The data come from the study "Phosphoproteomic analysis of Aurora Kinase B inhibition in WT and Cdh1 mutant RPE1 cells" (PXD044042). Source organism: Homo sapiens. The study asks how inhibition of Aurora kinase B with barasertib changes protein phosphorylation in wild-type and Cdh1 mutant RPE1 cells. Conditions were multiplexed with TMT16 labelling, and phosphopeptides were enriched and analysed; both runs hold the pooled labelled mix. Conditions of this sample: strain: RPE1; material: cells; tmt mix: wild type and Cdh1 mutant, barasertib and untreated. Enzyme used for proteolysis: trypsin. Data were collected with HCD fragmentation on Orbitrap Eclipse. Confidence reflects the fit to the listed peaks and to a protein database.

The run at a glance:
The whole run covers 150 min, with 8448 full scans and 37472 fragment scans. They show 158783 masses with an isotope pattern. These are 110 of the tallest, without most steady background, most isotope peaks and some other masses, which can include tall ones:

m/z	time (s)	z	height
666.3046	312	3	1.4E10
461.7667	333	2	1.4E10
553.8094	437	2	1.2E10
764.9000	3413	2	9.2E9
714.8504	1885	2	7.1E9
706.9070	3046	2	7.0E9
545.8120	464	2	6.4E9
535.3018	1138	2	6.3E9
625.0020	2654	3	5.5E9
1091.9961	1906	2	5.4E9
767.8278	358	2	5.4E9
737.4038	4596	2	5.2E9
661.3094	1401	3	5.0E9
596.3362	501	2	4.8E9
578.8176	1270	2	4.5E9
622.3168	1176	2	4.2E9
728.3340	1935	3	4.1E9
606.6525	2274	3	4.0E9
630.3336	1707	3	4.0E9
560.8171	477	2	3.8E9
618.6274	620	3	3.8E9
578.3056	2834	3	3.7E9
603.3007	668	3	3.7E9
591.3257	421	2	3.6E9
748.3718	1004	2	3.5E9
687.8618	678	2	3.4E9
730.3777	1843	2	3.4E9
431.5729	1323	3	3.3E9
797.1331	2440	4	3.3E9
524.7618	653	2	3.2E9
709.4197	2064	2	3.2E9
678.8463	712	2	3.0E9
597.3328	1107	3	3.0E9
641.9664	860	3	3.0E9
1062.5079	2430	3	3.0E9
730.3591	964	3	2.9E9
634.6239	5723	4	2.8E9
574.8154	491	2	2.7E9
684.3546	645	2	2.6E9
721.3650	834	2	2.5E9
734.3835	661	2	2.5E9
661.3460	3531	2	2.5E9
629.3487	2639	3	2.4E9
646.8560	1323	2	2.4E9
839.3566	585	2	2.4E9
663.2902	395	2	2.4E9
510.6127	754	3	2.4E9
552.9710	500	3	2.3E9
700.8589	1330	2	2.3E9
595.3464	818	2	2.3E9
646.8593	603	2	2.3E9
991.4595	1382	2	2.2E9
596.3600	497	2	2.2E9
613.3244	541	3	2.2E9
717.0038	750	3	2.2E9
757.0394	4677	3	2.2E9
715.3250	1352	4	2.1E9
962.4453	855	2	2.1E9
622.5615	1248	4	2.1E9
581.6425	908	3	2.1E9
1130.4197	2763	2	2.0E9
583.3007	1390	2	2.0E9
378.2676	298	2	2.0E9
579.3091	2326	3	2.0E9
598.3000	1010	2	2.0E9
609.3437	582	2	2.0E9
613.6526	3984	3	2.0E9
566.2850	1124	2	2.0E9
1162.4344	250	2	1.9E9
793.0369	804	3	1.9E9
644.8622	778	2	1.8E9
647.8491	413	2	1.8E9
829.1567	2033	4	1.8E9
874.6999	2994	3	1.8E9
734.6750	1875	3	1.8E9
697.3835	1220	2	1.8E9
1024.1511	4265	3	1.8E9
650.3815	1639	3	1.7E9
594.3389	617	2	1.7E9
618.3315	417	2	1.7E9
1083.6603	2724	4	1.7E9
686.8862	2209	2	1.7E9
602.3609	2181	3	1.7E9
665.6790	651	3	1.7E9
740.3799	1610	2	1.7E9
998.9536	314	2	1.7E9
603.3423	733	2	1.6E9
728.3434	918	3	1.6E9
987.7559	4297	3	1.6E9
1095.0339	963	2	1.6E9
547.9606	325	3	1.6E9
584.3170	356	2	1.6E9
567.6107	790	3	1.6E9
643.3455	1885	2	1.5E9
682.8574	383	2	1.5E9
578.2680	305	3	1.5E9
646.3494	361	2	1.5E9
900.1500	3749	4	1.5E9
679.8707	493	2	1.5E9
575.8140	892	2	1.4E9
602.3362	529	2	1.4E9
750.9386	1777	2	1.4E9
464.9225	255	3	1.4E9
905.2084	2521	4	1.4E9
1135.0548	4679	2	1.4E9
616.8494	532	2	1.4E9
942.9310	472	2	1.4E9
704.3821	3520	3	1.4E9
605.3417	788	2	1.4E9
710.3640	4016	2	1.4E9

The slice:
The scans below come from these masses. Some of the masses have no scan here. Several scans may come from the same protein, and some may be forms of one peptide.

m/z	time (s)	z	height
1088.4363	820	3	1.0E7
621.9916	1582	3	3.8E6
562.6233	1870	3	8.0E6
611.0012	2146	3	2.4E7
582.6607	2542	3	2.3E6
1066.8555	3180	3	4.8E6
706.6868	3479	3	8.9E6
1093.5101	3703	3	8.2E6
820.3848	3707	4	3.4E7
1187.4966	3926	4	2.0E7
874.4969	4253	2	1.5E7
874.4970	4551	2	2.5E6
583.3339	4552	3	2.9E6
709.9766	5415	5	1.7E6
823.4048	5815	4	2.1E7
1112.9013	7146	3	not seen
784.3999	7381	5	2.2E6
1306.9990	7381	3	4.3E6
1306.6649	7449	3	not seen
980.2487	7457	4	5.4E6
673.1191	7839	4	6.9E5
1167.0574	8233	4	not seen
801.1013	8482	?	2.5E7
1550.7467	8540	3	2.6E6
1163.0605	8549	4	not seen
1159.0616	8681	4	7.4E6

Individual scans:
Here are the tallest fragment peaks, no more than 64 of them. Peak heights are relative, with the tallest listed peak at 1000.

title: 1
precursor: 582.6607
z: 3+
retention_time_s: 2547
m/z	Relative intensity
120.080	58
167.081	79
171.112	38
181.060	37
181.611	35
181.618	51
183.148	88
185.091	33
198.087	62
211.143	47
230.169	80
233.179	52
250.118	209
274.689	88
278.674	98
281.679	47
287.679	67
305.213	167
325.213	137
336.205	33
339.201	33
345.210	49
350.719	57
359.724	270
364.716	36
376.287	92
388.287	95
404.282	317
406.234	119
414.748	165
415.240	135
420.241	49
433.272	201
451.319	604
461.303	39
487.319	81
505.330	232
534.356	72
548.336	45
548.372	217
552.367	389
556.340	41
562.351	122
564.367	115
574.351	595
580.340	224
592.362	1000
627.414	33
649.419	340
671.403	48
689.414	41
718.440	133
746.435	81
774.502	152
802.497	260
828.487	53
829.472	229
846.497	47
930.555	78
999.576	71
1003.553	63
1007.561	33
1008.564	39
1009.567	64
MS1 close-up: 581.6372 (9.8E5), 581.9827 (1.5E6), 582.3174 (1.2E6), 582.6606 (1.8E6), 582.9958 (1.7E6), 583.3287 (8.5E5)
First choice: [TMTpro]-VTSPLQS[Phospho]PTK[TMTpro]
How sure: 0.99
Next best: -
From: Pleckstrin homology domain-containing family A member 7 (PLEKHA7, Q6IQ23)
What each peak is: 167.08 = int SP-H2O | 183.15 = int PL-CO | 185.09 = int SP | 211.14 = int PL | 305.21 = tag ion | 325.21 = y3++ | 339.20 = int PLQ | 359.72 = y4-H3PO4++ | 376.29 = a1+ | 404.28 = b1+ | 451.32 = y1+ | 487.32 = b2-H2O+ | 505.33 = b2+ | 534.36 = y2-H2O+ | 552.37 = y2+ | 564.37 = a3+ | 574.35 = b3-H2O+ | 592.36 = b3+ | 649.42 = y3+ | 671.40 = b4-H2O+ | 689.41 = b4+ | 718.44 = y4-H3PO4+ | 774.50 = a5+ | 802.50 = b5+ | 846.50 = y5-H3PO4+ | 930.56 = b6+ | 999.58 = b7-H3PO4+

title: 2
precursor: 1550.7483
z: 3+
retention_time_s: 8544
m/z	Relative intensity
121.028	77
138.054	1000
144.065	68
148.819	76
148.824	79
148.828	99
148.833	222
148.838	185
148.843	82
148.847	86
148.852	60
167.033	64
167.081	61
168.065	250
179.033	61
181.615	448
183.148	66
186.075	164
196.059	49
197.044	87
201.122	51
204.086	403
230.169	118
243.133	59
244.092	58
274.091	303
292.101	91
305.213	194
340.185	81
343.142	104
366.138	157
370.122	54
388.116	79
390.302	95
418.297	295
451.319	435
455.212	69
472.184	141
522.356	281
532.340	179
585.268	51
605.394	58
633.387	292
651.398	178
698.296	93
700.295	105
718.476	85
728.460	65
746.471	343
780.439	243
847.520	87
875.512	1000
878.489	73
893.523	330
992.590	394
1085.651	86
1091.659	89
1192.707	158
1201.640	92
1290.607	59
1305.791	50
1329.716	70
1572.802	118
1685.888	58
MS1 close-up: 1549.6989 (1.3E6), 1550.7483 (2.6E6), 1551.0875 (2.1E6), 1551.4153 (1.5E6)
First choice: [TMTpro]-LNTLEPLEDQDLPMNELDES[Phospho]EEEEM[Oxidation]ITVVLEEAK[TMTpro] as its M+1 isotope
How sure: 0.55
Next best: [TMTpro]-LNTLEPLEDQDLPM[Oxidation]NELDES[Phospho]EEEEMITVVLEEAK[TMTpro] as its M+1 isotope (prob. 0.45)
The doubt is over which residue is modified.
From: Protein LTV1 homolog (LTV1, Q96GA3)
What each peak is under the best match: 201.12 = int TV | 243.13 = int LE | 244.09 = int DQ | 305.21 = tag ion | 340.19 = int LEP | 343.14 = int PMN | 390.30 = a1+ | 418.30 = b1+ | 451.32 = y1+ | 455.21 = int PLED | 472.18 = int PMNE | 522.36 = y2+ | 532.34 = b2+ | 585.27 = int PMNEL | 605.39 = a3+ | 633.39 = b3+ | 651.40 = y3+ | 698.30 = int PLEDQD | 700.30 = int PMNELD | 718.48 = a4+ | 728.46 = b4-H2O+ | 746.47 = b4+ | 780.44 = y4+ | 847.52 = a5+ | 875.51 = b5+ | 893.52 = y5+ | 992.59 = y6+ | 1085.65 = b7+ | 1091.66 = y7+ | 1192.71 = y8+ | 1305.79 = y9+ | 1329.72 = b9+ | 1572.80 = b11+ | 1685.89 = b12+

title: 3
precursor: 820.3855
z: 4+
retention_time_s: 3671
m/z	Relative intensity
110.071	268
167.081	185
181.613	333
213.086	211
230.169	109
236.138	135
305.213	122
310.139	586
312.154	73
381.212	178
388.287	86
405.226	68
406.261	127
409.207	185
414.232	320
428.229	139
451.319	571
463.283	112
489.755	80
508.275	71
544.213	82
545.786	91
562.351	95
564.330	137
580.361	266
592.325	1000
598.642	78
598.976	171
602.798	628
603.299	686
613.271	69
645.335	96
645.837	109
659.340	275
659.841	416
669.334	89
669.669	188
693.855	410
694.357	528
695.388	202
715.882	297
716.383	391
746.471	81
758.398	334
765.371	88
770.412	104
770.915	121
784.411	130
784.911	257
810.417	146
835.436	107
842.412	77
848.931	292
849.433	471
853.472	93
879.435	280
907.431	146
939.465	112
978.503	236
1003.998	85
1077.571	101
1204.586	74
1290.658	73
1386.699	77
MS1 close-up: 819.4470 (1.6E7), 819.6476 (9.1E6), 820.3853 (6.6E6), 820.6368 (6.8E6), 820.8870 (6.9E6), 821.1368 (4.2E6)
First choice: [TMTpro]-TGEPS[Phospho]PPHDILHEPPDVVS[Phospho]DDEK[TMTpro]
How sure: 0.99
Next best: -
From: RalA-binding protein 1 (RALBP1, Q15311)
What each peak is: 110.07 = imm. H | 213.09 = int PD | 305.21 = tag ion | 310.14 = int PPD | 312.15 = int PDV | 406.26 = b1+ | 409.21 = int PPDV | 451.32 = y1+ | 463.28 = b2+ | 489.76 = y6-H3PO4++ | 508.28 = int PPDVV | 562.35 = y2-H2O+ | 564.33 = a3+ | 580.36 = y2+ | 592.33 = b3+ | 602.80 = b9-H3PO4++ | 603.30 = b9-H3PO4++ iso1 | 645.34 = y9-H3PO4++ | 645.84 = y9-H3PO4++ iso1 | 659.34 = b10-H3PO4++ | 659.84 = b10-H3PO4++ iso1 | 693.86 = y10-H3PO4++ | 694.36 = y10-H3PO4++ iso1 | 695.39 = y3+ | 715.88 = b11-H3PO4++ | 716.38 = b11-H3PO4++ iso1 | 758.40 = b5-H3PO4+ | 784.41 = b12-H3PO4++ | 810.42 = y4+ | 848.93 = b13-H3PO4++ | 849.43 = b13-H3PO4++ iso1 | 879.44 = y5-H3PO4+ | 978.50 = y6-H3PO4+ | 1077.57 = y7-H3PO4+ | 1204.59 = b9-H3PO4+ | 1386.70 = y10-H3PO4+

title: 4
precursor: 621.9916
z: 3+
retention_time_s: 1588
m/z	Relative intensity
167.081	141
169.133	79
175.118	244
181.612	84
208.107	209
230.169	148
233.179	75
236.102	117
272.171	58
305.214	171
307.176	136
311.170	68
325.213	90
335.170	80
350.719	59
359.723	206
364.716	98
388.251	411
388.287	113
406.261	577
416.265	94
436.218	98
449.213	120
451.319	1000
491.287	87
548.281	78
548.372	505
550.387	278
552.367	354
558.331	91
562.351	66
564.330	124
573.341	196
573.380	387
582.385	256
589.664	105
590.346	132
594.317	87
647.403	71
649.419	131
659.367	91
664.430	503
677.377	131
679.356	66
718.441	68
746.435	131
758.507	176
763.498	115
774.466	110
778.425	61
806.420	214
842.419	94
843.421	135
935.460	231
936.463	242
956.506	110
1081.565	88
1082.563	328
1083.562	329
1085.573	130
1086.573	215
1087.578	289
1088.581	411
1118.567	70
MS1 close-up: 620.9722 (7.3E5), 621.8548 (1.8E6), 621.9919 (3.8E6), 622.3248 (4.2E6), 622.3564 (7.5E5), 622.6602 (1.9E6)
First choice: [TMTpro]-TPSSEEIS[Phospho]PTK[TMTpro]
How sure: 0.99
Next best: -
From: RalA-binding protein 1 (RALBP1, Q15311)
What each peak is: 305.21 = tag ion | 325.21 = y3++ | 359.72 = y4-H3PO4++ | 406.26 = b1+ | 416.27 = y5-H3PO4++ | 451.32 = y1+ | 552.37 = y2+ | 562.35 = a3+ | 590.35 = b3+ | 649.42 = y3+ | 659.37 = b4-H2O+ | 677.38 = b4+ | 718.44 = y4-H3PO4+ | 778.43 = a5+ | 806.42 = b5+ | 935.46 = b6+ | 936.46 = b6+ iso1

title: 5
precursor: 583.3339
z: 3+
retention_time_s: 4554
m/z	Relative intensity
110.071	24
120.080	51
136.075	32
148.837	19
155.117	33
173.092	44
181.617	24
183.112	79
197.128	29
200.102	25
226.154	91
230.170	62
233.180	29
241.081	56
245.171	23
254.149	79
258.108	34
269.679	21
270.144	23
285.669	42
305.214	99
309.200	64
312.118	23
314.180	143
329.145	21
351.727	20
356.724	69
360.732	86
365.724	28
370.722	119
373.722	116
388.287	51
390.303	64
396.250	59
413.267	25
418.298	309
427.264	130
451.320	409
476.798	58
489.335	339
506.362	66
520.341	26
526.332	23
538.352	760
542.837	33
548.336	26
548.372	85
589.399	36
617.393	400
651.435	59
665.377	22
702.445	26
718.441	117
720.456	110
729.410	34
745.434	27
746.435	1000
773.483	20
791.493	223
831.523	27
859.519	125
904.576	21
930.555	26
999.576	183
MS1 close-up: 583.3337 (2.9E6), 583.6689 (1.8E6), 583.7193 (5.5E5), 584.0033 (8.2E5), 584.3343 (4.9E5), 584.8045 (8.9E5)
First choice: [TMTpro]-IAQEIAS[Phospho]LSK[TMTpro]
How sure: 0.99
Next best: -
From: RalA-binding protein 1 (RALBP1, Q15311)
What each peak is: 200.10 = int AQ | 258.11 = int QE | 269.68 = y2++ | 305.21 = tag ion | 329.15 = int AQE | 360.73 = y4-H3PO4++ | 390.30 = a1+ | 396.25 = y5-H3PO4++ | 418.30 = b1+ | 451.32 = y1+ | 489.34 = b2+ | 520.34 = y2-H2O+ | 538.35 = y2+ | 589.40 = a3+ | 617.39 = b3+ | 651.44 = y3+ | 718.44 = a4+ | 720.46 = y4-H3PO4+ | 729.41 = b4-NH3+ | 746.44 = b4+ | 791.49 = y5-H3PO4+ | 831.52 = a5+ | 859.52 = b5+ | 904.58 = y6-H3PO4+ | 930.56 = b6+ | 999.58 = b7-H3PO4+

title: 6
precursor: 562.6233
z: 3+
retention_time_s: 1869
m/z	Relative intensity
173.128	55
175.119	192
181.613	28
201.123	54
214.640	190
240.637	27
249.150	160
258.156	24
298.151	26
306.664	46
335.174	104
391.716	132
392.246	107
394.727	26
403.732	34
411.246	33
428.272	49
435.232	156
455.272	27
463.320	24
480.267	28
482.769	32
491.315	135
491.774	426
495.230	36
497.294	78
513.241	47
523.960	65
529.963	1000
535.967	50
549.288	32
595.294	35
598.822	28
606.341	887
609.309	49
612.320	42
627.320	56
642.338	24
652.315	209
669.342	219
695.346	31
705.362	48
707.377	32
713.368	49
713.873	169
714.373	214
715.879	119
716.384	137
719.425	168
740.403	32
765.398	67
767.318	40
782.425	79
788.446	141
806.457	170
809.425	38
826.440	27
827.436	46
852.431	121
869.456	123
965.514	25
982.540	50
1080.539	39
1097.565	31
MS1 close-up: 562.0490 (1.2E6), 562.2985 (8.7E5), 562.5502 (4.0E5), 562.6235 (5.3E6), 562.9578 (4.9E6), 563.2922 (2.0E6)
First choice: [TMTpro]-SVDISLGDS[Phospho]PRR
How sure: 0.99
Next best: -
From: Pleckstrin homology domain-containing family A member 7 (PLEKHA7, Q6IQ23)
What each peak is: 173.13 = int IS-CO | 175.12 = y1+ | 201.12 = int IS | 214.64 = y3++ | 249.15 = y4-H3PO4++ | 306.66 = y5-H3PO4++ | 335.17 = y6-H3PO4++ | 391.72 = y7-H3PO4++ | 392.25 = b1+ | 411.25 = y3-NH3+ | 428.27 = y3+ | 435.23 = y8-H3PO4++ | 463.32 = a2+ | 491.32 = b2+ | 491.77 = y9-H3PO4++ | 497.29 = y4-H3PO4+ | 529.96 = parent-H3PO4+++ | 549.29 = y10-H3PO4++ | 598.82 = y11-H3PO4++ | 606.34 = b3+ | 612.32 = y5-H3PO4+ | 669.34 = y6-H3PO4+ | 719.43 = b4+ | 767.32 = y6+ | 782.43 = y7-H3PO4+ | 788.45 = b5-H2O+ | 806.46 = b5+ | 869.46 = y8-H3PO4+ | 982.54 = y9-H3PO4+ | 1097.57 = y10-H3PO4+

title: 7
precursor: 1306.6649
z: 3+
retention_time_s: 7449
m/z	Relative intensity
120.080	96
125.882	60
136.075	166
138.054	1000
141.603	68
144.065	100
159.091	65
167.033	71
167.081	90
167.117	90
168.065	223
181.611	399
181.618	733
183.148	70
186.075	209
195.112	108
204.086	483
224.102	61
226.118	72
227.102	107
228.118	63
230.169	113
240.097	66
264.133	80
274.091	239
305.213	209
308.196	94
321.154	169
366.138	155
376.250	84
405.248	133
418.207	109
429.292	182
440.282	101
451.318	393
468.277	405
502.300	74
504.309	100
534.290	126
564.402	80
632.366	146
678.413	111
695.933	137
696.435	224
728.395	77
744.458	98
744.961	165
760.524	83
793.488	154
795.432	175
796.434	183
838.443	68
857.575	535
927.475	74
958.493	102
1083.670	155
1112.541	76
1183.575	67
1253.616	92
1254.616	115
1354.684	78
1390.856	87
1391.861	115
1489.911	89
First choice: [TMTpro]-YPLC[Carbamidomethyl]SADAAVSTT[Phospho]PPGS[Phospho]PPPPPPLPEPPVLK[TMTpro]
How sure: 0.35
Next best: [TMTpro]-YPLC[Carbamidomethyl]SADAAVS[Phospho]TTPPGS[Phospho]PPPPPPLPEPPVLK[TMTpro] (prob. 0.20); [TMTpro]-YPLC[Carbamidomethyl]SADAAVS[Phospho]TT[Phospho]PPGSPPPPPPLPEPPVLK[TMTpro] (prob. 0.10); [TMTpro]-YPLC[Carbamidomethyl]SADAAVST[Phospho]TPPGS[Phospho]PPPPPPLPEPPVLK[TMTpro] (prob. 0.10)
The doubt is over which residue is modified.
From: Death-inducer obliterator 1 (DIDO1, Q9BTC0), if the peptide is right
What each peak is under the best match: 136.08 = imm. Y | 305.21 = tag ion | 308.20 = int PPL | 405.25 = int PPPL | 429.29 = y5++ | 440.28 = a1+ | 451.32 = y1+ | 468.28 = b1+ | 502.30 = int PPPPL | 534.29 = int PPLPE | 564.40 = y2+ | 678.41 = b3+ | 695.93 = y10++ | 696.44 = y10++ iso1 | 744.46 = y11++ | 744.96 = y11++ iso1 | 760.52 = y4+ | 838.44 = b4+ | 857.58 = y5+ | 1083.67 = y7+ | 1253.62 = b9+ | 1254.62 = b9+ iso1 | 1390.86 = y10+ | 1391.86 = y10+ iso1

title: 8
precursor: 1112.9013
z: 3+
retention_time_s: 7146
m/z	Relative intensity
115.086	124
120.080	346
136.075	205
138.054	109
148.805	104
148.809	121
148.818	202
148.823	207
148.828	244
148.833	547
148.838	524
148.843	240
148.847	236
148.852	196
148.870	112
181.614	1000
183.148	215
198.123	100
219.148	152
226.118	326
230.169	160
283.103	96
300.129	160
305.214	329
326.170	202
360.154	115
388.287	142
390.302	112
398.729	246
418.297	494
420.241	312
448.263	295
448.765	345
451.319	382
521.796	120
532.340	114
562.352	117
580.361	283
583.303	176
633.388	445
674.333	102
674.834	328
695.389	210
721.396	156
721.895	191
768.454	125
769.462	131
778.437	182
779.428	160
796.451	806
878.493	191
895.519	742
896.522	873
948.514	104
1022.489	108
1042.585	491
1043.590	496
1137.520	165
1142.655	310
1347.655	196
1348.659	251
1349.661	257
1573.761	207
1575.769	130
First choice: [TMTpro]-INTYVFVGNQLIPQPLDS[Phospho]EEDEK[TMTpro]
How sure: 0.99
Next best: -
From: Protein-L-isoaspartate O-methyltransferase domain-containing protein 1 (PCMTD1, Q96MG8)
What each peak is: 120.08 = imm. F | 136.08 = imm. Y | 300.13 = int GNQ | 305.21 = tag ion | 326.17 = int PLD | 390.30 = a1+ | 418.30 = b1+ | 451.32 = y1+ | 532.34 = b2+ | 562.35 = y2-H2O+ | 580.36 = y2+ | 633.39 = b3+ | 674.33 = y9-H3PO4++ | 695.39 = y3+ | 768.45 = a4+ | 778.44 = b4-H2O+ | 779.43 = b4-NH3+ | 796.45 = b4+ | 878.49 = b5-NH3+ | 895.52 = b5+ | 1022.49 = y6-H3PO4+ | 1042.59 = b6+ | 1043.59 = b6+ iso1 | 1137.52 = y7-H3PO4+ | 1347.66 = y9-H3PO4+ | 1348.66 = y9-H3PO4+ iso1 | 1349.66 = y9-H3PO4+ iso2

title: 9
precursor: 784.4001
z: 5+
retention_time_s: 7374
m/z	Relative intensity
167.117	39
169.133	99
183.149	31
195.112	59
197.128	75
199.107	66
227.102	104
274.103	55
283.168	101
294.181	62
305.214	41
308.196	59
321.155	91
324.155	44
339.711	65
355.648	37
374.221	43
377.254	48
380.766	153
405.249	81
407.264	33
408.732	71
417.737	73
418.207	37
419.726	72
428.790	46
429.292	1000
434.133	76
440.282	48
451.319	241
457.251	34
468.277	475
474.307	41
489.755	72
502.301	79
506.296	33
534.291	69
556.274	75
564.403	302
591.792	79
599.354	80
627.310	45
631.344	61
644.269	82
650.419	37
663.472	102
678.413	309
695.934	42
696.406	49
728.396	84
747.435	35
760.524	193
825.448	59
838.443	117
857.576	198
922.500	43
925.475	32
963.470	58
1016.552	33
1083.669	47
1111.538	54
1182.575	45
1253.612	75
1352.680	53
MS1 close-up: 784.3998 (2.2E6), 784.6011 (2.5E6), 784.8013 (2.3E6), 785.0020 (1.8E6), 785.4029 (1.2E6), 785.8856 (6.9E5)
First choice: [TMTpro]-YPLC[Carbamidomethyl]SADAAVSTT[Phospho]PPGS[Phospho]PPPPPPLPEPPVLK[TMTpro]
How sure: 0.50
Next best: [TMTpro]-YPLC[Carbamidomethyl]SADAAVS[Phospho]TTPPGS[Phospho]PPPPPPLPEPPVLK[TMTpro] (prob. 0.15); [TMTpro]-YPLC[Carbamidomethyl]SADAAVST[Phospho]TPPGS[Phospho]PPPPPPLPEPPVLK[TMTpro] (prob. 0.10); [TMTpro]-YPLC[Carbamidomethyl]SADAAVS[Phospho]TT[Phospho]PPGSPPPPPPLPEPPVLK[TMTpro] (prob. 0.10)
The doubt is over which residue is modified.
From: Death-inducer obliterator 1 (DIDO1, Q9BTC0)
What each peak is under the best match: 167.12 = int PP-CO | 169.13 = int PV-CO | 195.11 = int PP | 197.13 = int PV | 199.11 = int PE-CO | 227.10 = int PE | 274.10 = int SAD | 294.18 = int PPV | 305.21 = tag ion | 308.20 = int PPL | 324.16 = int PEP | 380.77 = y4++ | 405.25 = int PPPL | 407.26 = int PPVL | 429.29 = y5++ | 434.13 = int C[Carbamidomethyl]SAD | 440.28 = a1+ | 451.32 = y1+ | 468.28 = b1+ | 502.30 = int PPPPL | 534.29 = int PPLPE | 564.40 = y2+ | 599.35 = int PPPPPL | 631.34 = int PPPLPE | 644.27 = int PLC[Carbamidomethyl]SAD | 650.42 = a3+ | 663.47 = y3+ | 678.41 = b3+ | 695.93 = y10++ | 760.52 = y4+ | 838.44 = b4+ | 857.58 = y5+ | 925.48 = b5+ | 1083.67 = y7+ | 1111.54 = b7+ | 1182.58 = b8+ | 1253.61 = b9+ | 1352.68 = b10+

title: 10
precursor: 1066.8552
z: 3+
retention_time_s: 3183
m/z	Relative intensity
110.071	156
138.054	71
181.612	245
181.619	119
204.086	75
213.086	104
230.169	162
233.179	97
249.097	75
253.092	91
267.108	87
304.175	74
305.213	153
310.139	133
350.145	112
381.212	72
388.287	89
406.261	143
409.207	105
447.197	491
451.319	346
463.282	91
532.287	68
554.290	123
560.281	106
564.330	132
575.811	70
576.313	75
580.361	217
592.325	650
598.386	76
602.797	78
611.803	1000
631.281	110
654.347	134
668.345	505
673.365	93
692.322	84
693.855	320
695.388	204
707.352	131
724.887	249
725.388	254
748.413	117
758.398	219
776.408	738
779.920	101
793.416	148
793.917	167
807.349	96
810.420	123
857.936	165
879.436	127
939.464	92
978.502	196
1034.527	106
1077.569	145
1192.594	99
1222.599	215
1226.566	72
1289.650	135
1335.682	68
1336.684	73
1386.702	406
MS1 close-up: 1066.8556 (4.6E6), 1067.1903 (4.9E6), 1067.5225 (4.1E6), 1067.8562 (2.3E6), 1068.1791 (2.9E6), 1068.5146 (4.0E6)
Relative to scan 3, the neutral mass is about 79.97 Da lighter. Shared peaks include that scan's b1+, b2+, b3+, y1+, y2+, y3+ and y4+.
First choice: [TMTpro]-TGEPSPPHDILHEPPDVVS[Phospho]DDEK[TMTpro]
How sure: 0.99
Next best: -
From: RalA-binding protein 1 (RALBP1, Q15311)
What each peak is: 110.07 = imm. H | 213.09 = int PD | 249.10 = int HE-H2O | 253.09 = int HD | 267.11 = int HE | 305.21 = tag ion | 310.14 = int PPD | 350.15 = int PHD | 406.26 = b1+ | 409.21 = int PPDV | 447.20 = int PPHD | 451.32 = y1+ | 463.28 = b2+ | 554.29 = b8++ | 560.28 = int PPHDI | 564.33 = a3+ | 576.31 = int PHDIL | 580.36 = y2+ | 592.33 = b3+ | 602.80 = b9-H2O++ | 611.80 = b9++ | 631.28 = int PSPPHD | 668.35 = b10++ | 673.37 = int PPHDIL | 693.86 = y10-H3PO4++ | 695.39 = y3+ | 724.89 = b11++ | 725.39 = b11++ iso1 | 748.41 = a5+ | 758.40 = b5-H2O+ | 776.41 = b5+ | 793.42 = b12++ | 793.92 = b12++ iso1 | 810.42 = y4+ | 857.94 = b13++ | 879.44 = y5-H3PO4+ | 978.50 = y6-H3PO4+ | 1077.57 = y7-H3PO4+ | 1192.59 = y8-H3PO4+ | 1222.60 = b9+ | 1289.65 = y9-H3PO4+ | 1335.68 = b10+ | 1336.68 = b10+ iso1 | 1386.70 = y10-H3PO4+

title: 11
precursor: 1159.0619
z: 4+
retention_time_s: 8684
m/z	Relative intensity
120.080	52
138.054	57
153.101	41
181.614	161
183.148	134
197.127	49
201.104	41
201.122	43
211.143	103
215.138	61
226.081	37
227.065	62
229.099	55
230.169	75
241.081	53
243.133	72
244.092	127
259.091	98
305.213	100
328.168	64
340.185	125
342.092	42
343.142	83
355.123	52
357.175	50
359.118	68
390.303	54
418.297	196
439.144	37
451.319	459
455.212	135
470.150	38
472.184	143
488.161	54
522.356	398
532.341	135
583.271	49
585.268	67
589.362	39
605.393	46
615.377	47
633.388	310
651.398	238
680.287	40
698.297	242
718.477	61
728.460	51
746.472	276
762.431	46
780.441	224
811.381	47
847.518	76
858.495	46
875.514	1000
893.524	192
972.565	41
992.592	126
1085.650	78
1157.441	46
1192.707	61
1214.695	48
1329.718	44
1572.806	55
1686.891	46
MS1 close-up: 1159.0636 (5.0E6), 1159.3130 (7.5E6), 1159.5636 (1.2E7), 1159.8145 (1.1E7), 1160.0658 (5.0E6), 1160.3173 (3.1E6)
First choice: [TMTpro]-LNTLEPLEDQDLPMNELDES[Phospho]EEEEMITVVLEEAK[TMTpro]
How sure: 0.95
Next best: -
From: Protein LTV1 homolog (LTV1, Q96GA3)
What each peak is: 183.15 = int PL-CO | 197.13 = int TL-H2O | 201.10 = int PM-CO | 201.12 = int TV | 211.14 = int PL | 215.14 = int TL | 229.10 = int PM | 241.08 = int EE-H2O | 243.13 = int LE | 244.09 = int DQ | 259.09 = int EE | 305.21 = tag ion | 340.19 = int LEP | 343.14 = int PMN | 357.18 = int QDL | 359.12 = int DQD | 390.30 = a1+ | 418.30 = b1+ | 451.32 = y1+ | 455.21 = int PLED | 472.18 = int PMNE | 488.16 = int EDQD | 522.36 = y2+ | 532.34 = b2+ | 583.27 = int PLEDQ | 585.27 = int PMNEL | 605.39 = a3+ | 615.38 = b3-H2O+ | 633.39 = b3+ | 651.40 = y3+ | 698.30 = int PLEDQD | 718.48 = a4+ | 728.46 = b4-H2O+ | 746.47 = b4+ | 762.43 = y4-H2O+ | 780.44 = y4+ | 847.52 = a5+ | 858.50 = b5-NH3+ | 875.51 = b5+ | 893.52 = y5+ | 972.57 = b6+ | 992.59 = y6+ | 1085.65 = b7+ | 1192.71 = y8+ | 1214.70 = b8+ | 1329.72 = b9+ | 1572.81 = b11+

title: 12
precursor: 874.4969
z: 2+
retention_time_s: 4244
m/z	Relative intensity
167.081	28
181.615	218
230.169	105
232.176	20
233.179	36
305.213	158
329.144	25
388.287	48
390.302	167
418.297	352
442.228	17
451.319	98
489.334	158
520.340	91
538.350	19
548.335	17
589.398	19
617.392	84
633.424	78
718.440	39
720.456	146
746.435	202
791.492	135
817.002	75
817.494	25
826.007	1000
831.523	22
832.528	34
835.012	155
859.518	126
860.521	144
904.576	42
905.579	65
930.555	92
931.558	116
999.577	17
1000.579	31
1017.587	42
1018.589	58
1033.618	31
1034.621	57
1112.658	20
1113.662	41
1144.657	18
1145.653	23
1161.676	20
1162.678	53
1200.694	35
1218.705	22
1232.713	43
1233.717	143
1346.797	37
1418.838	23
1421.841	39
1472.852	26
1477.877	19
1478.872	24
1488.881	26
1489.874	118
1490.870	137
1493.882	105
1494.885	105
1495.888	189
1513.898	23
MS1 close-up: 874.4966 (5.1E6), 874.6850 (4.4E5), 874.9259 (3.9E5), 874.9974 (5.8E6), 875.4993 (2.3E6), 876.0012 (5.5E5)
Same neutral mass as scan 5, in a different charge state, but 5 min earlier. A modification may sit on another residue here, which would move the fragments between the two sites. Recurring here: scan 5's b1+, b2+, b3+, b4+, b5+, b6+ and y1+.
First choice: [TMTpro]-IAQEIASLS[Phospho]K[TMTpro]
How sure: 0.95
Next best: -
From: RalA-binding protein 1 (RALBP1, Q15311)
What each peak is: 305.21 = tag ion | 329.14 = int AQE | 390.30 = a1+ | 418.30 = b1+ | 442.23 = int AQEI | 451.32 = y1+ | 489.33 = b2+ | 520.34 = y2-H3PO4+ | 589.40 = a3+ | 617.39 = b3+ | 633.42 = y3-H3PO4+ | 718.44 = a4+ | 720.46 = y4-H3PO4+ | 746.44 = b4+ | 791.49 = y5-H3PO4+ | 831.52 = a5+ | 859.52 = b5+ | 904.58 = y6-H3PO4+ | 930.56 = b6+ | 999.58 = b7-H2O+ | 1017.59 = b7+ | 1033.62 = y7-H3PO4+ | 1112.66 = b8-H2O+ | 1161.68 = y8-H3PO4+ | 1232.71 = y9-H3PO4+

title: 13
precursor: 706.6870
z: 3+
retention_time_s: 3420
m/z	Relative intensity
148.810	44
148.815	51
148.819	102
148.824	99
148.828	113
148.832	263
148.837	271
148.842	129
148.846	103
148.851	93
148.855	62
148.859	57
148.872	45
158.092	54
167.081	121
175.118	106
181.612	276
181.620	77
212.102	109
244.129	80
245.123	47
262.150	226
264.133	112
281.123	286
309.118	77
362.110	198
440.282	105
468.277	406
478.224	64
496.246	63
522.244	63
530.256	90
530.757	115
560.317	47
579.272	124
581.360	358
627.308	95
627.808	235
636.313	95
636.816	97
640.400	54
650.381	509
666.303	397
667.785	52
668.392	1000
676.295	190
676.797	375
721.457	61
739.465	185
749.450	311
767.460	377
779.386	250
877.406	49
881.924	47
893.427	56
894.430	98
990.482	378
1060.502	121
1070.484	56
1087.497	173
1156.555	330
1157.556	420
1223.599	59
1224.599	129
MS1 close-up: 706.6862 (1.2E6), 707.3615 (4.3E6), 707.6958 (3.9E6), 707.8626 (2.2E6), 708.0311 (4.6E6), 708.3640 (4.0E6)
First choice: [TMTpro]-YLSVPPS[Phospho]PNISTSESR
How sure: 0.99
Next best: -
From: Death-inducer obliterator 1 (DIDO1, Q9BTC0)
What each peak is: 158.09 = y1-NH3+ | 175.12 = y1+ | 212.10 = int PN | 245.12 = y2-NH3+ | 262.15 = y2+ | 362.11 = int PPS[Phospho] | 440.28 = a1+ | 468.28 = b1+ | 478.22 = y4+ | 530.26 = y10-H3PO4++ | 530.76 = y10-H3PO4++ iso1 | 579.27 = y5+ | 581.36 = b2+ | 627.31 = y12-H3PO4++ | 640.40 = a3+ | 650.38 = b3-H2O+ | 666.30 = y6+ | 667.79 = y12-NH3++ | 668.39 = b3+ | 676.30 = y12++ | 739.47 = a4+ | 749.45 = b4-H2O+ | 767.46 = b4+ | 779.39 = y7+ | 893.43 = y8+ | 990.48 = y9+ | 1156.56 = y11-H3PO4+ | 1157.56 = y11-H3PO4+ iso1

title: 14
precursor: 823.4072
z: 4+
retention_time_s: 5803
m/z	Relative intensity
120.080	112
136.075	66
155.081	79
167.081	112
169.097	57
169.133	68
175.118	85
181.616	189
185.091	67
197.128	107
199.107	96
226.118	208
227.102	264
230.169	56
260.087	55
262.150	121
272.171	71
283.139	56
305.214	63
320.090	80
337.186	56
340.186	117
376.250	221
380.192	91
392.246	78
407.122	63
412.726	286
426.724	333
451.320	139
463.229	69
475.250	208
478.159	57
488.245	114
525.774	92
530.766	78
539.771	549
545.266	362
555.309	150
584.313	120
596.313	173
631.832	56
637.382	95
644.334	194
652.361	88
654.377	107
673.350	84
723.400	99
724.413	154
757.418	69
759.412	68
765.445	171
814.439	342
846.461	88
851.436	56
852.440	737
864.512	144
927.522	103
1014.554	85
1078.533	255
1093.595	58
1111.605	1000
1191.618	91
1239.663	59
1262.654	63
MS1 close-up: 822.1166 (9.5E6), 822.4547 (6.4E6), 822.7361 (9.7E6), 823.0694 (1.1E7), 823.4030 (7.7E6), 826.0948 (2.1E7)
First choice: [TMTpro]-SYVS[Phospho]EPELATLSGDM[Oxidation]AQPSLGLVGPESR
How sure: 0.90
Next best: -
From: Pleckstrin homology domain-containing family A member 7 (PLEKHA7, Q6IQ23)
What each peak is: 136.08 = imm. Y | 155.08 = int GP | 167.08 = int PS-H2O | 175.12 = y1+ | 185.09 = int PS | 199.11 = int EP-CO | 226.12 = int QP | 227.10 = int EP | 260.09 = int SGD | 262.15 = y2+ | 305.21 = tag ion | 320.09 = int GDM[Oxidation] | 340.19 = int PEL | 392.25 = b1+ | 407.12 = int SGDM[Oxidation] | 488.25 = y4+ | 545.27 = y5+ | 555.31 = b2+ | 644.33 = y6+ | 654.38 = b3+ | 723.40 = b4-H3PO4+ | 757.42 = y7+ | 814.44 = y8+ | 852.44 = b5-H3PO4+ | 927.52 = y9+ | 1014.55 = y10+ | 1078.53 = b7-H3PO4+ | 1093.60 = y11-H2O+ | 1111.61 = y11+ | 1191.62 = b8-H3PO4+ | 1239.66 = y12+ | 1262.65 = b9-H3PO4+

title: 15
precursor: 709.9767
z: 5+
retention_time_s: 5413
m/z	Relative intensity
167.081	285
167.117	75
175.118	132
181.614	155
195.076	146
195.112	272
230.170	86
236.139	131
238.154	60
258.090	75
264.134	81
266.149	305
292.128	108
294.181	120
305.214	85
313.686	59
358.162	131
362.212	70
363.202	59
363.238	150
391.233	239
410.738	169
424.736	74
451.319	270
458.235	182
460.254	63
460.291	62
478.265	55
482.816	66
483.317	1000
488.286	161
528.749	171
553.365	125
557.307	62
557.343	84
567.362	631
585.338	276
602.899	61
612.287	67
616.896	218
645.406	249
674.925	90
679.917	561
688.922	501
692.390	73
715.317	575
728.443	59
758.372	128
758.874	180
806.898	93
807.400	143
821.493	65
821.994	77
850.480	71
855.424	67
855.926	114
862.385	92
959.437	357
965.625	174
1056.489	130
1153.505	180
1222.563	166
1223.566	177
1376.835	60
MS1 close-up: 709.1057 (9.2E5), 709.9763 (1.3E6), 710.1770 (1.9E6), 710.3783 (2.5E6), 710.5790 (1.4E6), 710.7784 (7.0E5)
First choice: [TMTpro]-K[TMTpro]LDPAVGSPPAPPPPPVPS[Phospho]PPFPC[Carbamidomethyl]PADR
How sure: 0.99
Next best: -
From: Isoform 2 of NHS-like protein 1 (NHSL1, Q5SYE7-2) (or a close relative)
What each peak is: 167.12 = int PP-CO | 175.12 = y1+ | 195.11 = int PP | 258.09 = int PC[Carbamidomethyl] | 266.15 = int PPA | 294.18 = int PPV | 305.21 = tag ion | 358.16 = y6++ | 363.20 = int PPAP | 391.23 = int PPPV | 458.24 = y4+ | 460.25 = int PPAPP | 483.32 = b3++ | 488.29 = int PPPPV | 528.75 = y9++ | 557.31 = int PPAPPP | 567.36 = b5++ | 585.34 = int PPPPPV | 616.90 = b6++ | 645.41 = b7++ | 679.92 = b8-H2O++ | 688.92 = b8++ | 715.32 = y6+ | 728.44 = b9-H2O++ | 758.37 = y14-H3PO4++ | 758.87 = y14-H3PO4++ iso1 | 806.90 = y15-H3PO4++ | 807.40 = y15-H3PO4++ iso1 | 821.49 = b11++ | 821.99 = b11++ iso1 | 855.42 = y16-H3PO4++ | 855.93 = y16-H3PO4++ iso1 | 862.39 = y7+ | 959.44 = y8+ | 965.63 = b3+ | 1056.49 = y9+ | 1222.56 = y11-H3PO4+ | 1223.57 = y11-H3PO4+ iso1 | 1376.84 = b8+

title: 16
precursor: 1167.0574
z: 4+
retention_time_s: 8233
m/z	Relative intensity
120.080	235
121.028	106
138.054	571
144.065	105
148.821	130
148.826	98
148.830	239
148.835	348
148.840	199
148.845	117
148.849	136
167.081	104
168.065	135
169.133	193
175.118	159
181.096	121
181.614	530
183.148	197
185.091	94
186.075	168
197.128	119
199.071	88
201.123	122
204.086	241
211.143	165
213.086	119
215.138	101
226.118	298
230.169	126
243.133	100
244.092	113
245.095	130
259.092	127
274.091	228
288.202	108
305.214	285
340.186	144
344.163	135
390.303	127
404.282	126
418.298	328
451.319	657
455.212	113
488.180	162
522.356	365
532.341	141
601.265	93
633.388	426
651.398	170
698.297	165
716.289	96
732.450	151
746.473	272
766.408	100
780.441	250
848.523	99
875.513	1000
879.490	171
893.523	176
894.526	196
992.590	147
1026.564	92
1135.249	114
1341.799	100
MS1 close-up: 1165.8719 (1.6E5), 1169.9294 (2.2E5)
Compared with scan 11, the neutral mass is about 31.98 Da heavier. Recurring here: scan 11's b4+, b5+, y1+, y2+, y3+, y4+, y5+ and y6+.
First choice: [TMTpro]-LNTLEPLEDQDLPM[Oxidation]NELDESEEEEM[Oxidation]IT[Phospho]VVLEEAK[TMTpro]
How sure: 0.50
Next best: [TMTpro]-LNTLEPLEDQDLPM[Oxidation]NELDES[Phospho]EEEEM[Oxidation]ITVVLEEAK[TMTpro] (prob. 0.40)
The doubt is over which residue is modified.
From: Protein LTV1 homolog (LTV1, Q96GA3)
What each peak is under the best match: 305.21 = tag ion | 340.19 = int LEP | 390.30 = a1+ | 418.30 = b1+ | 451.32 = y1+ | 455.21 = int PLED | 488.18 = int PM[Oxidation]NE | 522.36 = y2+ | 532.34 = b2+ | 601.27 = int PM[Oxidation]NEL | 633.39 = b3+ | 651.40 = y3+ | 698.30 = int PLEDQD | 716.29 = int PM[Oxidation]NELD | 746.47 = b4+ | 780.44 = y4+ | 875.51 = b5+ | 893.52 = y5+ | 894.53 = y5+ iso1 | 992.59 = y6+

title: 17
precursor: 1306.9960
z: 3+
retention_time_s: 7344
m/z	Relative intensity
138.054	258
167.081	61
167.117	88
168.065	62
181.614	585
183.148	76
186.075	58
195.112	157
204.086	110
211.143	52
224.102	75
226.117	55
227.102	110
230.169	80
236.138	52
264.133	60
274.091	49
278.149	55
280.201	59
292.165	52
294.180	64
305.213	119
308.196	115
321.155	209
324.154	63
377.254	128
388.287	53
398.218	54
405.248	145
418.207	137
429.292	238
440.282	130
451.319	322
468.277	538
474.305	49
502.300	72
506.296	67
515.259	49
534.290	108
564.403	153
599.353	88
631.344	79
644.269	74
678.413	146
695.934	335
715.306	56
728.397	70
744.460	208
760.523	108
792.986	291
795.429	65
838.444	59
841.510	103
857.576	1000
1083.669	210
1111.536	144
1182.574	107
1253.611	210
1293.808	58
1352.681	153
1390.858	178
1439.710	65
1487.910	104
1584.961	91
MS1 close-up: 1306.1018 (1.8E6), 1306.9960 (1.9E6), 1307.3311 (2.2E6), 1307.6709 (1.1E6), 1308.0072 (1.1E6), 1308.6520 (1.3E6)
First choice: [TMTpro]-YPLC[Carbamidomethyl]SADAAVSTT[Phospho]PPGS[Phospho]PPPPPPLPEPPVLK[TMTpro] as its M+1 isotope
How sure: 0.75
Next best: [TMTpro]-YPLC[Carbamidomethyl]SADAAVST[Phospho]TPPGS[Phospho]PPPPPPLPEPPVLK[TMTpro] as its M+1 isotope (prob. 0.10); [TMTpro]-YPLC[Carbamidomethyl]SADAAVST[Phospho]T[Phospho]PPGSPPPPPPLPEPPVLK[TMTpro] as its M+1 isotope (prob. 0.10)
The doubt is over which residue is modified.
From: Death-inducer obliterator 1 (DIDO1, Q9BTC0)
What each peak is under the best match: 167.12 = int PP-CO | 183.15 = int PL-CO | 195.11 = int PP | 211.14 = int PL | 227.10 = int PE | 292.17 = int PPP | 294.18 = int PPV | 305.21 = tag ion | 308.20 = int PPL | 324.15 = int PEP | 405.25 = int PPPL | 429.29 = y5++ | 440.28 = a1+ | 451.32 = y1+ | 468.28 = b1+ | 502.30 = int PPPPL | 534.29 = int PPLPE | 564.40 = y2+ | 599.35 = int PPPPPL | 631.34 = int PPPLPE | 644.27 = int PLC[Carbamidomethyl]SAD | 678.41 = b3+ | 695.93 = y10++ | 744.46 = y11++ | 760.52 = y4+ | 792.99 = y12++ | 838.44 = b4+ | 841.51 = y13++ | 857.58 = y5+ | 1083.67 = y7+ | 1111.54 = b7+ | 1182.57 = b8+ | 1253.61 = b9+ | 1293.81 = y9+ | 1352.68 = b10+ | 1390.86 = y10+ | 1439.71 = b11+ | 1487.91 = y11+ | 1584.96 = y12+

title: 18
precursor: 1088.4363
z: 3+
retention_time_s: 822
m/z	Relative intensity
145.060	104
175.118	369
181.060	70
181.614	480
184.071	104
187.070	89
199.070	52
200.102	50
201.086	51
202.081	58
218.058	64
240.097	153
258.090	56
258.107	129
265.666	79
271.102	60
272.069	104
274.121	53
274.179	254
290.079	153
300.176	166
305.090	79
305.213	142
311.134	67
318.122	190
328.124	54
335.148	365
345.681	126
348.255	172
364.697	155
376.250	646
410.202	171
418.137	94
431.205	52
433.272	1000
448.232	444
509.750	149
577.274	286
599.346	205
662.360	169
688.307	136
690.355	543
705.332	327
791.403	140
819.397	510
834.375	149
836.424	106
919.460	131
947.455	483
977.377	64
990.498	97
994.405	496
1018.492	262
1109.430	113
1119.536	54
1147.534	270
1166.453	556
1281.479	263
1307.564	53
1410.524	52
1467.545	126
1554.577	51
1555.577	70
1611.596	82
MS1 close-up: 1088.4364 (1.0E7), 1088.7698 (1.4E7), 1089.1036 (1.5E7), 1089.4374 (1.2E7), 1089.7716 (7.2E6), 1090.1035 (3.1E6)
First choice: [TMTpro]-AGPC[Carbamidomethyl]EQAEC[Carbamidomethyl]GSGGSGSGEDGDC[Carbamidomethyl]EQELC[Carbamidomethyl]R
How sure: 0.99
Next best: -
From: Agrin (AGRN, O00468)
What each peak is: 145.06 = int GS | 175.12 = y1+ | 184.07 = int GSG-H2O | 187.07 = int GE | 200.10 = int QA | 201.09 = int AE | 202.08 = int GSG | 218.06 = int C[Carbamidomethyl]G | 240.10 = int EQ-H2O | 258.09 = int PC[Carbamidomethyl] | 258.11 = int EQ | 272.07 = int C[Carbamidomethyl]E-H2O | 274.12 = int LC[Carbamidomethyl] | 290.08 = int C[Carbamidomethyl]E | 305.09 = int C[Carbamidomethyl]GS | 305.21 = tag ion | 318.12 = y2-NH3+ | 335.15 = y2+ | 348.26 = a1+ | 376.25 = b1+ | 418.14 = int C[Carbamidomethyl]EQ | 431.21 = y3-NH3+ | 433.27 = b2+ | 448.23 = y3+ | 577.27 = y4+ | 662.36 = a4+ | 688.31 = y5-NH3+ | 690.36 = b4+ | 705.33 = y5+ | 791.40 = a5+ | 819.40 = b5+ | 834.38 = y6+ | 919.46 = a6+ | 947.46 = b6+ | 977.38 = y7-NH3+ | 990.50 = a7+ | 994.41 = y7+ | 1018.49 = b7+ | 1109.43 = y8+ | 1119.54 = a8+ | 1147.53 = b8+ | 1166.45 = y9+ | 1281.48 = y10+ | 1307.56 = b9+ | 1410.52 = y11+ | 1467.55 = y12+ | 1554.58 = y13+ | 1555.58 = y13+ iso1 | 1611.60 = y14+

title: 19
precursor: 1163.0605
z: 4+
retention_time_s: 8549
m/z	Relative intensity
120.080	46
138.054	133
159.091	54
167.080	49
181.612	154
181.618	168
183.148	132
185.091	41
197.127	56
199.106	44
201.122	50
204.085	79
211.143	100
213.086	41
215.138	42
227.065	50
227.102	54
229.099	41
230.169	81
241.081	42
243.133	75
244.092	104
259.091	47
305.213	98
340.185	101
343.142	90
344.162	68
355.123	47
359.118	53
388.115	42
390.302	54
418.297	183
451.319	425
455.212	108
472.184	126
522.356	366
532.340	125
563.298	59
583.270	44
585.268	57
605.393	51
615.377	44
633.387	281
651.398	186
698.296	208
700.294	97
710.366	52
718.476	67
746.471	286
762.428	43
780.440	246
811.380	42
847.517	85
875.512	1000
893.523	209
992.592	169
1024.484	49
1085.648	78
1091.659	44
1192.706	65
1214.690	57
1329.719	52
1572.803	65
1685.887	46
Against scan 11, the neutral mass is about 15.99 Da heavier. The peaks in common include that scan's b11+, y1+, y2+, y3+, y4+, y5+, y6+ and y8+.
First choice: [TMTpro]-LNTLEPLEDQDLPMNELDES[Phospho]EEEEM[Oxidation]ITVVLEEAK[TMTpro]
How sure: 0.50
Next best: [TMTpro]-LNTLEPLEDQDLPM[Oxidation]NELDES[Phospho]EEEEMITVVLEEAK[TMTpro] (prob. 0.45)
The doubt is over which residue is modified.
From: Protein LTV1 homolog (LTV1, Q96GA3)
What each peak is under the best match: 183.15 = int PL-CO | 197.13 = int TL-H2O | 199.11 = int EP-CO | 201.12 = int TV | 211.14 = int PL | 215.14 = int TL | 227.10 = int EP | 229.10 = int PM | 241.08 = int EE-H2O | 243.13 = int LE | 244.09 = int DQ | 259.09 = int EE | 305.21 = tag ion | 340.19 = int LEP | 343.14 = int PMN | 359.12 = int DQD | 390.30 = a1+ | 418.30 = b1+ | 451.32 = y1+ | 455.21 = int PLED | 472.18 = int PMNE | 522.36 = y2+ | 532.34 = b2+ | 583.27 = int PLEDQ | 585.27 = int PMNEL | 605.39 = a3+ | 615.38 = b3-H2O+ | 633.39 = b3+ | 651.40 = y3+ | 698.30 = int PLEDQD | 700.29 = int PMNELD | 718.48 = a4+ | 746.47 = b4+ | 762.43 = y4-H2O+ | 780.44 = y4+ | 847.52 = a5+ | 875.51 = b5+ | 893.52 = y5+ | 992.59 = y6+ | 1085.65 = b7+ | 1091.66 = y7+ | 1192.71 = y8+ | 1214.69 = b8+ | 1329.72 = b9+ | 1572.80 = b11+ | 1685.89 = b12+

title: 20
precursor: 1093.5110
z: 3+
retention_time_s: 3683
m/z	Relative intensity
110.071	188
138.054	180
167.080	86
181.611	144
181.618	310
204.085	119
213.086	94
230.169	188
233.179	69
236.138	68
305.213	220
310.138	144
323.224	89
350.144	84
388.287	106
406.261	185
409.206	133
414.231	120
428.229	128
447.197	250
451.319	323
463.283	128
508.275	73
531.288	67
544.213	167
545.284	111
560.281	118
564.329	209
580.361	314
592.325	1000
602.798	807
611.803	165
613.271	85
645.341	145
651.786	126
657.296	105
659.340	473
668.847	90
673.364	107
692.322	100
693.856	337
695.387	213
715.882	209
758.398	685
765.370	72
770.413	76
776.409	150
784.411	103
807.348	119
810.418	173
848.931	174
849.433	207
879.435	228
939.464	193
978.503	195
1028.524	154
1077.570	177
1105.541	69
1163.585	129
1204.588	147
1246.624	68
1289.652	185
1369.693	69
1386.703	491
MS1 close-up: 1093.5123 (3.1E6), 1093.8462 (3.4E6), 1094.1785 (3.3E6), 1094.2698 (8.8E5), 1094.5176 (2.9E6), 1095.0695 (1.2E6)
The same neutral mass as scan 3, at another charge and at about the same time. Shared peaks include that scan's b1+, b2+, b3+, y1+, y2+, y3+ and y4+.
First choice: [TMTpro]-TGEPS[Phospho]PPHDILHEPPDVVS[Phospho]DDEK[TMTpro]
How sure: 0.99
Next best: -
From: RalA-binding protein 1 (RALBP1, Q15311)
What each peak is: 110.07 = imm. H | 213.09 = int PD | 305.21 = tag ion | 310.14 = int PPD | 350.14 = int PHD | 406.26 = b1+ | 409.21 = int PPDV | 447.20 = int PPHD | 451.32 = y1+ | 463.28 = b2+ | 508.28 = int PPDVV | 545.28 = b8-H3PO4++ | 560.28 = int PPHDI | 564.33 = a3+ | 580.36 = y2+ | 592.33 = b3+ | 602.80 = b9-H3PO4++ | 651.79 = b9++ | 659.34 = b10-H3PO4++ | 673.36 = int PPHDIL | 693.86 = y10-H3PO4++ | 695.39 = y3+ | 715.88 = b11-H3PO4++ | 758.40 = b5-H3PO4+ | 784.41 = b12-H3PO4++ | 810.42 = y4+ | 848.93 = b13-H3PO4++ | 849.43 = b13-H3PO4++ iso1 | 879.44 = y5-H3PO4+ | 978.50 = y6-H3PO4+ | 1077.57 = y7-H3PO4+ | 1204.59 = b9-H3PO4+ | 1289.65 = y9-H3PO4+ | 1386.70 = y10-H3PO4+

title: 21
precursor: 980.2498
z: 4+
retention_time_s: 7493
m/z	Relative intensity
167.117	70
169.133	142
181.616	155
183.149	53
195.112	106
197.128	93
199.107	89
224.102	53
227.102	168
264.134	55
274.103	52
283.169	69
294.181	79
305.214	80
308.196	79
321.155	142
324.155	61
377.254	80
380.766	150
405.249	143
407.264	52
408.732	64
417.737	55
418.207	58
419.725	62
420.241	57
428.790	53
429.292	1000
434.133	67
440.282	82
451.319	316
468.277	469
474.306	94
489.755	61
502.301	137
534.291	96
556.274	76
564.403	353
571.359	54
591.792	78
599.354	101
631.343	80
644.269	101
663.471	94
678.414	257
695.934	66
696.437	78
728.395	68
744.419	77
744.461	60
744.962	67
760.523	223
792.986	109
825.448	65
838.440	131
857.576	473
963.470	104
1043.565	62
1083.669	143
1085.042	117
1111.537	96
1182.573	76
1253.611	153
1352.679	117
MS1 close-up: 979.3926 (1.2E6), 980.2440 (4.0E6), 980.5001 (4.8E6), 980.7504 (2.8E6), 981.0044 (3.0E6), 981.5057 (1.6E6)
First choice: [TMTpro]-YPLC[Carbamidomethyl]SADAAVSTT[Phospho]PPGS[Phospho]PPPPPPLPEPPVLK[TMTpro]
How sure: 0.50
Next best: [TMTpro]-YPLC[Carbamidomethyl]SADAAVS[Phospho]TTPPGS[Phospho]PPPPPPLPEPPVLK[TMTpro] (prob. 0.20); [TMTpro]-YPLC[Carbamidomethyl]SADAAVST[Phospho]TPPGS[Phospho]PPPPPPLPEPPVLK[TMTpro] (prob. 0.10); [TMTpro]-YPLC[Carbamidomethyl]SADAAVS[Phospho]TT[Phospho]PPGSPPPPPPLPEPPVLK[TMTpro] (prob. 0.10)
The doubt is over which residue is modified.
From: Death-inducer obliterator 1 (DIDO1, Q9BTC0)
What each peak is under the best match: 167.12 = int PP-CO | 169.13 = int PV-CO | 195.11 = int PP | 197.13 = int PV | 199.11 = int PE-CO | 227.10 = int PE | 274.10 = int SAD | 294.18 = int PPV | 305.21 = tag ion | 308.20 = int PPL | 324.16 = int PEP | 380.77 = y4++ | 405.25 = int PPPL | 407.26 = int PPVL | 429.29 = y5++ | 434.13 = int C[Carbamidomethyl]SAD | 440.28 = a1+ | 451.32 = y1+ | 468.28 = b1+ | 502.30 = int PPPPL | 534.29 = int PPLPE | 564.40 = y2+ | 599.35 = int PPPPPL | 631.34 = int PPPLPE | 644.27 = int PLC[Carbamidomethyl]SAD | 663.47 = y3+ | 678.41 = b3+ | 695.93 = y10++ | 696.44 = y10++ iso1 | 744.46 = y11++ | 744.96 = y11++ iso1 | 760.52 = y4+ | 792.99 = y12++ | 838.44 = b4+ | 857.58 = y5+ | 1083.67 = y7+ | 1111.54 = b7+ | 1182.57 = b8+ | 1253.61 = b9+ | 1352.68 = b10+

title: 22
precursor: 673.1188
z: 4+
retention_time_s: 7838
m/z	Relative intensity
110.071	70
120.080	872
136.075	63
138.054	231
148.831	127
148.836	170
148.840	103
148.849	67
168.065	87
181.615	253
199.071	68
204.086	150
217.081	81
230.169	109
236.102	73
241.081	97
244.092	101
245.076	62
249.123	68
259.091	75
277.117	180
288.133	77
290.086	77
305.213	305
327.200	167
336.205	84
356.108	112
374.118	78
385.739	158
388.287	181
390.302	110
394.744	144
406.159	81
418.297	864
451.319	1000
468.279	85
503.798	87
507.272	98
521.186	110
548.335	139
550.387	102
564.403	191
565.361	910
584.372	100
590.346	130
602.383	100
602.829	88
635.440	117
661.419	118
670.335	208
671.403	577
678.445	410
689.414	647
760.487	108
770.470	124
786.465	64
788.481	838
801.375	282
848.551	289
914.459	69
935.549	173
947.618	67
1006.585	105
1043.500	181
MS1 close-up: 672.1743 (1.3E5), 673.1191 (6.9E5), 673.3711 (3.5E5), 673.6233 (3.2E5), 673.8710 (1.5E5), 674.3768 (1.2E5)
First choice: [TMTpro]-LPSSVFASEFEEDVGLLNK[TMTpro]
How sure: 0.99
Next best: -
From: Protein LTV1 homolog (LTV1, Q96GA3)
What each peak is: 120.08 = imm. F | 199.07 = int SE-H2O | 217.08 = int SE | 241.08 = int EE-H2O | 245.08 = int ED | 249.12 = int EF-CO | 259.09 = int EE | 277.12 = int EF | 305.21 = tag ion | 356.11 = int EED-H2O | 374.12 = int EED | 390.30 = a1+ | 406.16 = int EFE | 418.30 = b1+ | 451.32 = y1+ | 521.19 = int FEED | 548.34 = y2-NH3+ | 565.36 = y2+ | 584.37 = b3-H2O+ | 602.38 = b3+ | 661.42 = y3-NH3+ | 671.40 = b4-H2O+ | 678.45 = y3+ | 689.41 = b4+ | 760.49 = a5+ | 770.47 = b5-H2O+ | 788.48 = b5+ | 848.55 = y5+ | 935.55 = b6+ | 947.62 = y6+ | 1006.59 = b7+

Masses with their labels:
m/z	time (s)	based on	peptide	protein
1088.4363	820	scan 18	[TMTpro]-AGPC[Carbamidomethyl]EQAEC[Carbamidomethyl]GSGGSGSGEDGDC[Carbamidomethyl]EQELC[Carbamidomethyl]R	AGRN
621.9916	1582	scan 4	[TMTpro]-TPSSEEIS[Phospho]PTK[TMTpro]	RALBP1
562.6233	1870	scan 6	[TMTpro]-SVDISLGDS[Phospho]PRR	PLEKHA7
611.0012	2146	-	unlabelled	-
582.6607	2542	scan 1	[TMTpro]-VTSPLQS[Phospho]PTK[TMTpro]	PLEKHA7
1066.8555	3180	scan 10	[TMTpro]-TGEPSPPHDILHEPPDVVS[Phospho]DDEK[TMTpro]	RALBP1
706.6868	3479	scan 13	[TMTpro]-YLSVPPS[Phospho]PNISTSESR	DIDO1
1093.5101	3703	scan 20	[TMTpro]-TGEPS[Phospho]PPHDILHEPPDVVS[Phospho]DDEK[TMTpro]	RALBP1
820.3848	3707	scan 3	[TMTpro]-TGEPS[Phospho]PPHDILHEPPDVVS[Phospho]DDEK[TMTpro]	RALBP1
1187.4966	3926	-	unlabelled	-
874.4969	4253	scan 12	[TMTpro]-IAQEIASLS[Phospho]K[TMTpro]	RALBP1
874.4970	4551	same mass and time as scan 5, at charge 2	[TMTpro]-IAQEIAS[Phospho]LSK[TMTpro]	RALBP1
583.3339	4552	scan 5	[TMTpro]-IAQEIAS[Phospho]LSK[TMTpro]	RALBP1
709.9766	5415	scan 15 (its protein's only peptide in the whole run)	[TMTpro]-K[TMTpro]LDPAVGSPPAPPPPPVPS[Phospho]PPFPC[Carbamidomethyl]PADR	NHSL1 (or a close relative) (rests on one peptide)
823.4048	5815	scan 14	[TMTpro]-SYVS[Phospho]EPELATLSGDM[Oxidation]AQPSLGLVGPESR	PLEKHA7
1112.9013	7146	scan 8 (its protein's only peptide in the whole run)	[TMTpro]-INTYVFVGNQLIPQPLDS[Phospho]EEDEK[TMTpro]	PCMTD1 (rests on one peptide)
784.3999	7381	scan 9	[TMTpro]-YPLC[Carbamidomethyl]SADAAVSTT[Phospho]PPGS[Phospho]PPPPPPLPEPPVLK[TMTpro] (site uncertain)	DIDO1
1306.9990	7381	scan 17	[TMTpro]-YPLC[Carbamidomethyl]SADAAVSTT[Phospho]PPGS[Phospho]PPPPPPLPEPPVLK[TMTpro] as its M+1 isotope (site uncertain)	DIDO1
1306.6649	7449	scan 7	[TMTpro]-YPLC[Carbamidomethyl]SADAAVSTT[Phospho]PPGS[Phospho]PPPPPPLPEPPVLK[TMTpro] (only a guess)	DIDO1, if the peptide is right
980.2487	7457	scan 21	[TMTpro]-YPLC[Carbamidomethyl]SADAAVSTT[Phospho]PPGS[Phospho]PPPPPPLPEPPVLK[TMTpro] (site uncertain)	DIDO1
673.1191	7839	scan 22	[TMTpro]-LPSSVFASEFEEDVGLLNK[TMTpro]	LTV1
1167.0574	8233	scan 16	[TMTpro]-LNTLEPLEDQDLPM[Oxidation]NELDESEEEEM[Oxidation]IT[Phospho]VVLEEAK[TMTpro] (site uncertain)	LTV1
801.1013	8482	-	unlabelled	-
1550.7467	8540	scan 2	[TMTpro]-LNTLEPLEDQDLPMNELDES[Phospho]EEEEM[Oxidation]ITVVLEEAK[TMTpro] as its M+1 isotope (site uncertain)	LTV1
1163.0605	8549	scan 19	[TMTpro]-LNTLEPLEDQDLPMNELDES[Phospho]EEEEM[Oxidation]ITVVLEEAK[TMTpro] (site uncertain)	LTV1
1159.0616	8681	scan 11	[TMTpro]-LNTLEPLEDQDLPMNELDES[Phospho]EEEEMITVVLEEAK[TMTpro]	LTV1

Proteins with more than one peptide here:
- Scans 1, 6 and 14: 3 peptides of Pleckstrin homology domain-containing family A member 7 (PLEKHA7, Q6IQ23). These scans cover residues 604-615, 901-910 and 983-1010 of its 1121 residues.
- Scans 2, 11, 16, 19 and 22: 2 peptides of Protein LTV1 homolog (LTV1, Q96GA3). These scans cover residues 109-127 and 312-345 of its 475 residues.
- Scans 3, 4, 5, 10, 12 and 20: 3 peptides of RalA-binding protein 1 (RALBP1, Q15311). These scans cover residues 27-37, 44-66 and 455-464 of its 655 residues.
- Scans 9, 13, 17 and 21: 2 peptides of Death-inducer obliterator 1 (DIDO1, Q9BTC0). These scans cover residues 1024-1039 and 1244-1274 of its 2240 residues. Scan 7 may belong here too.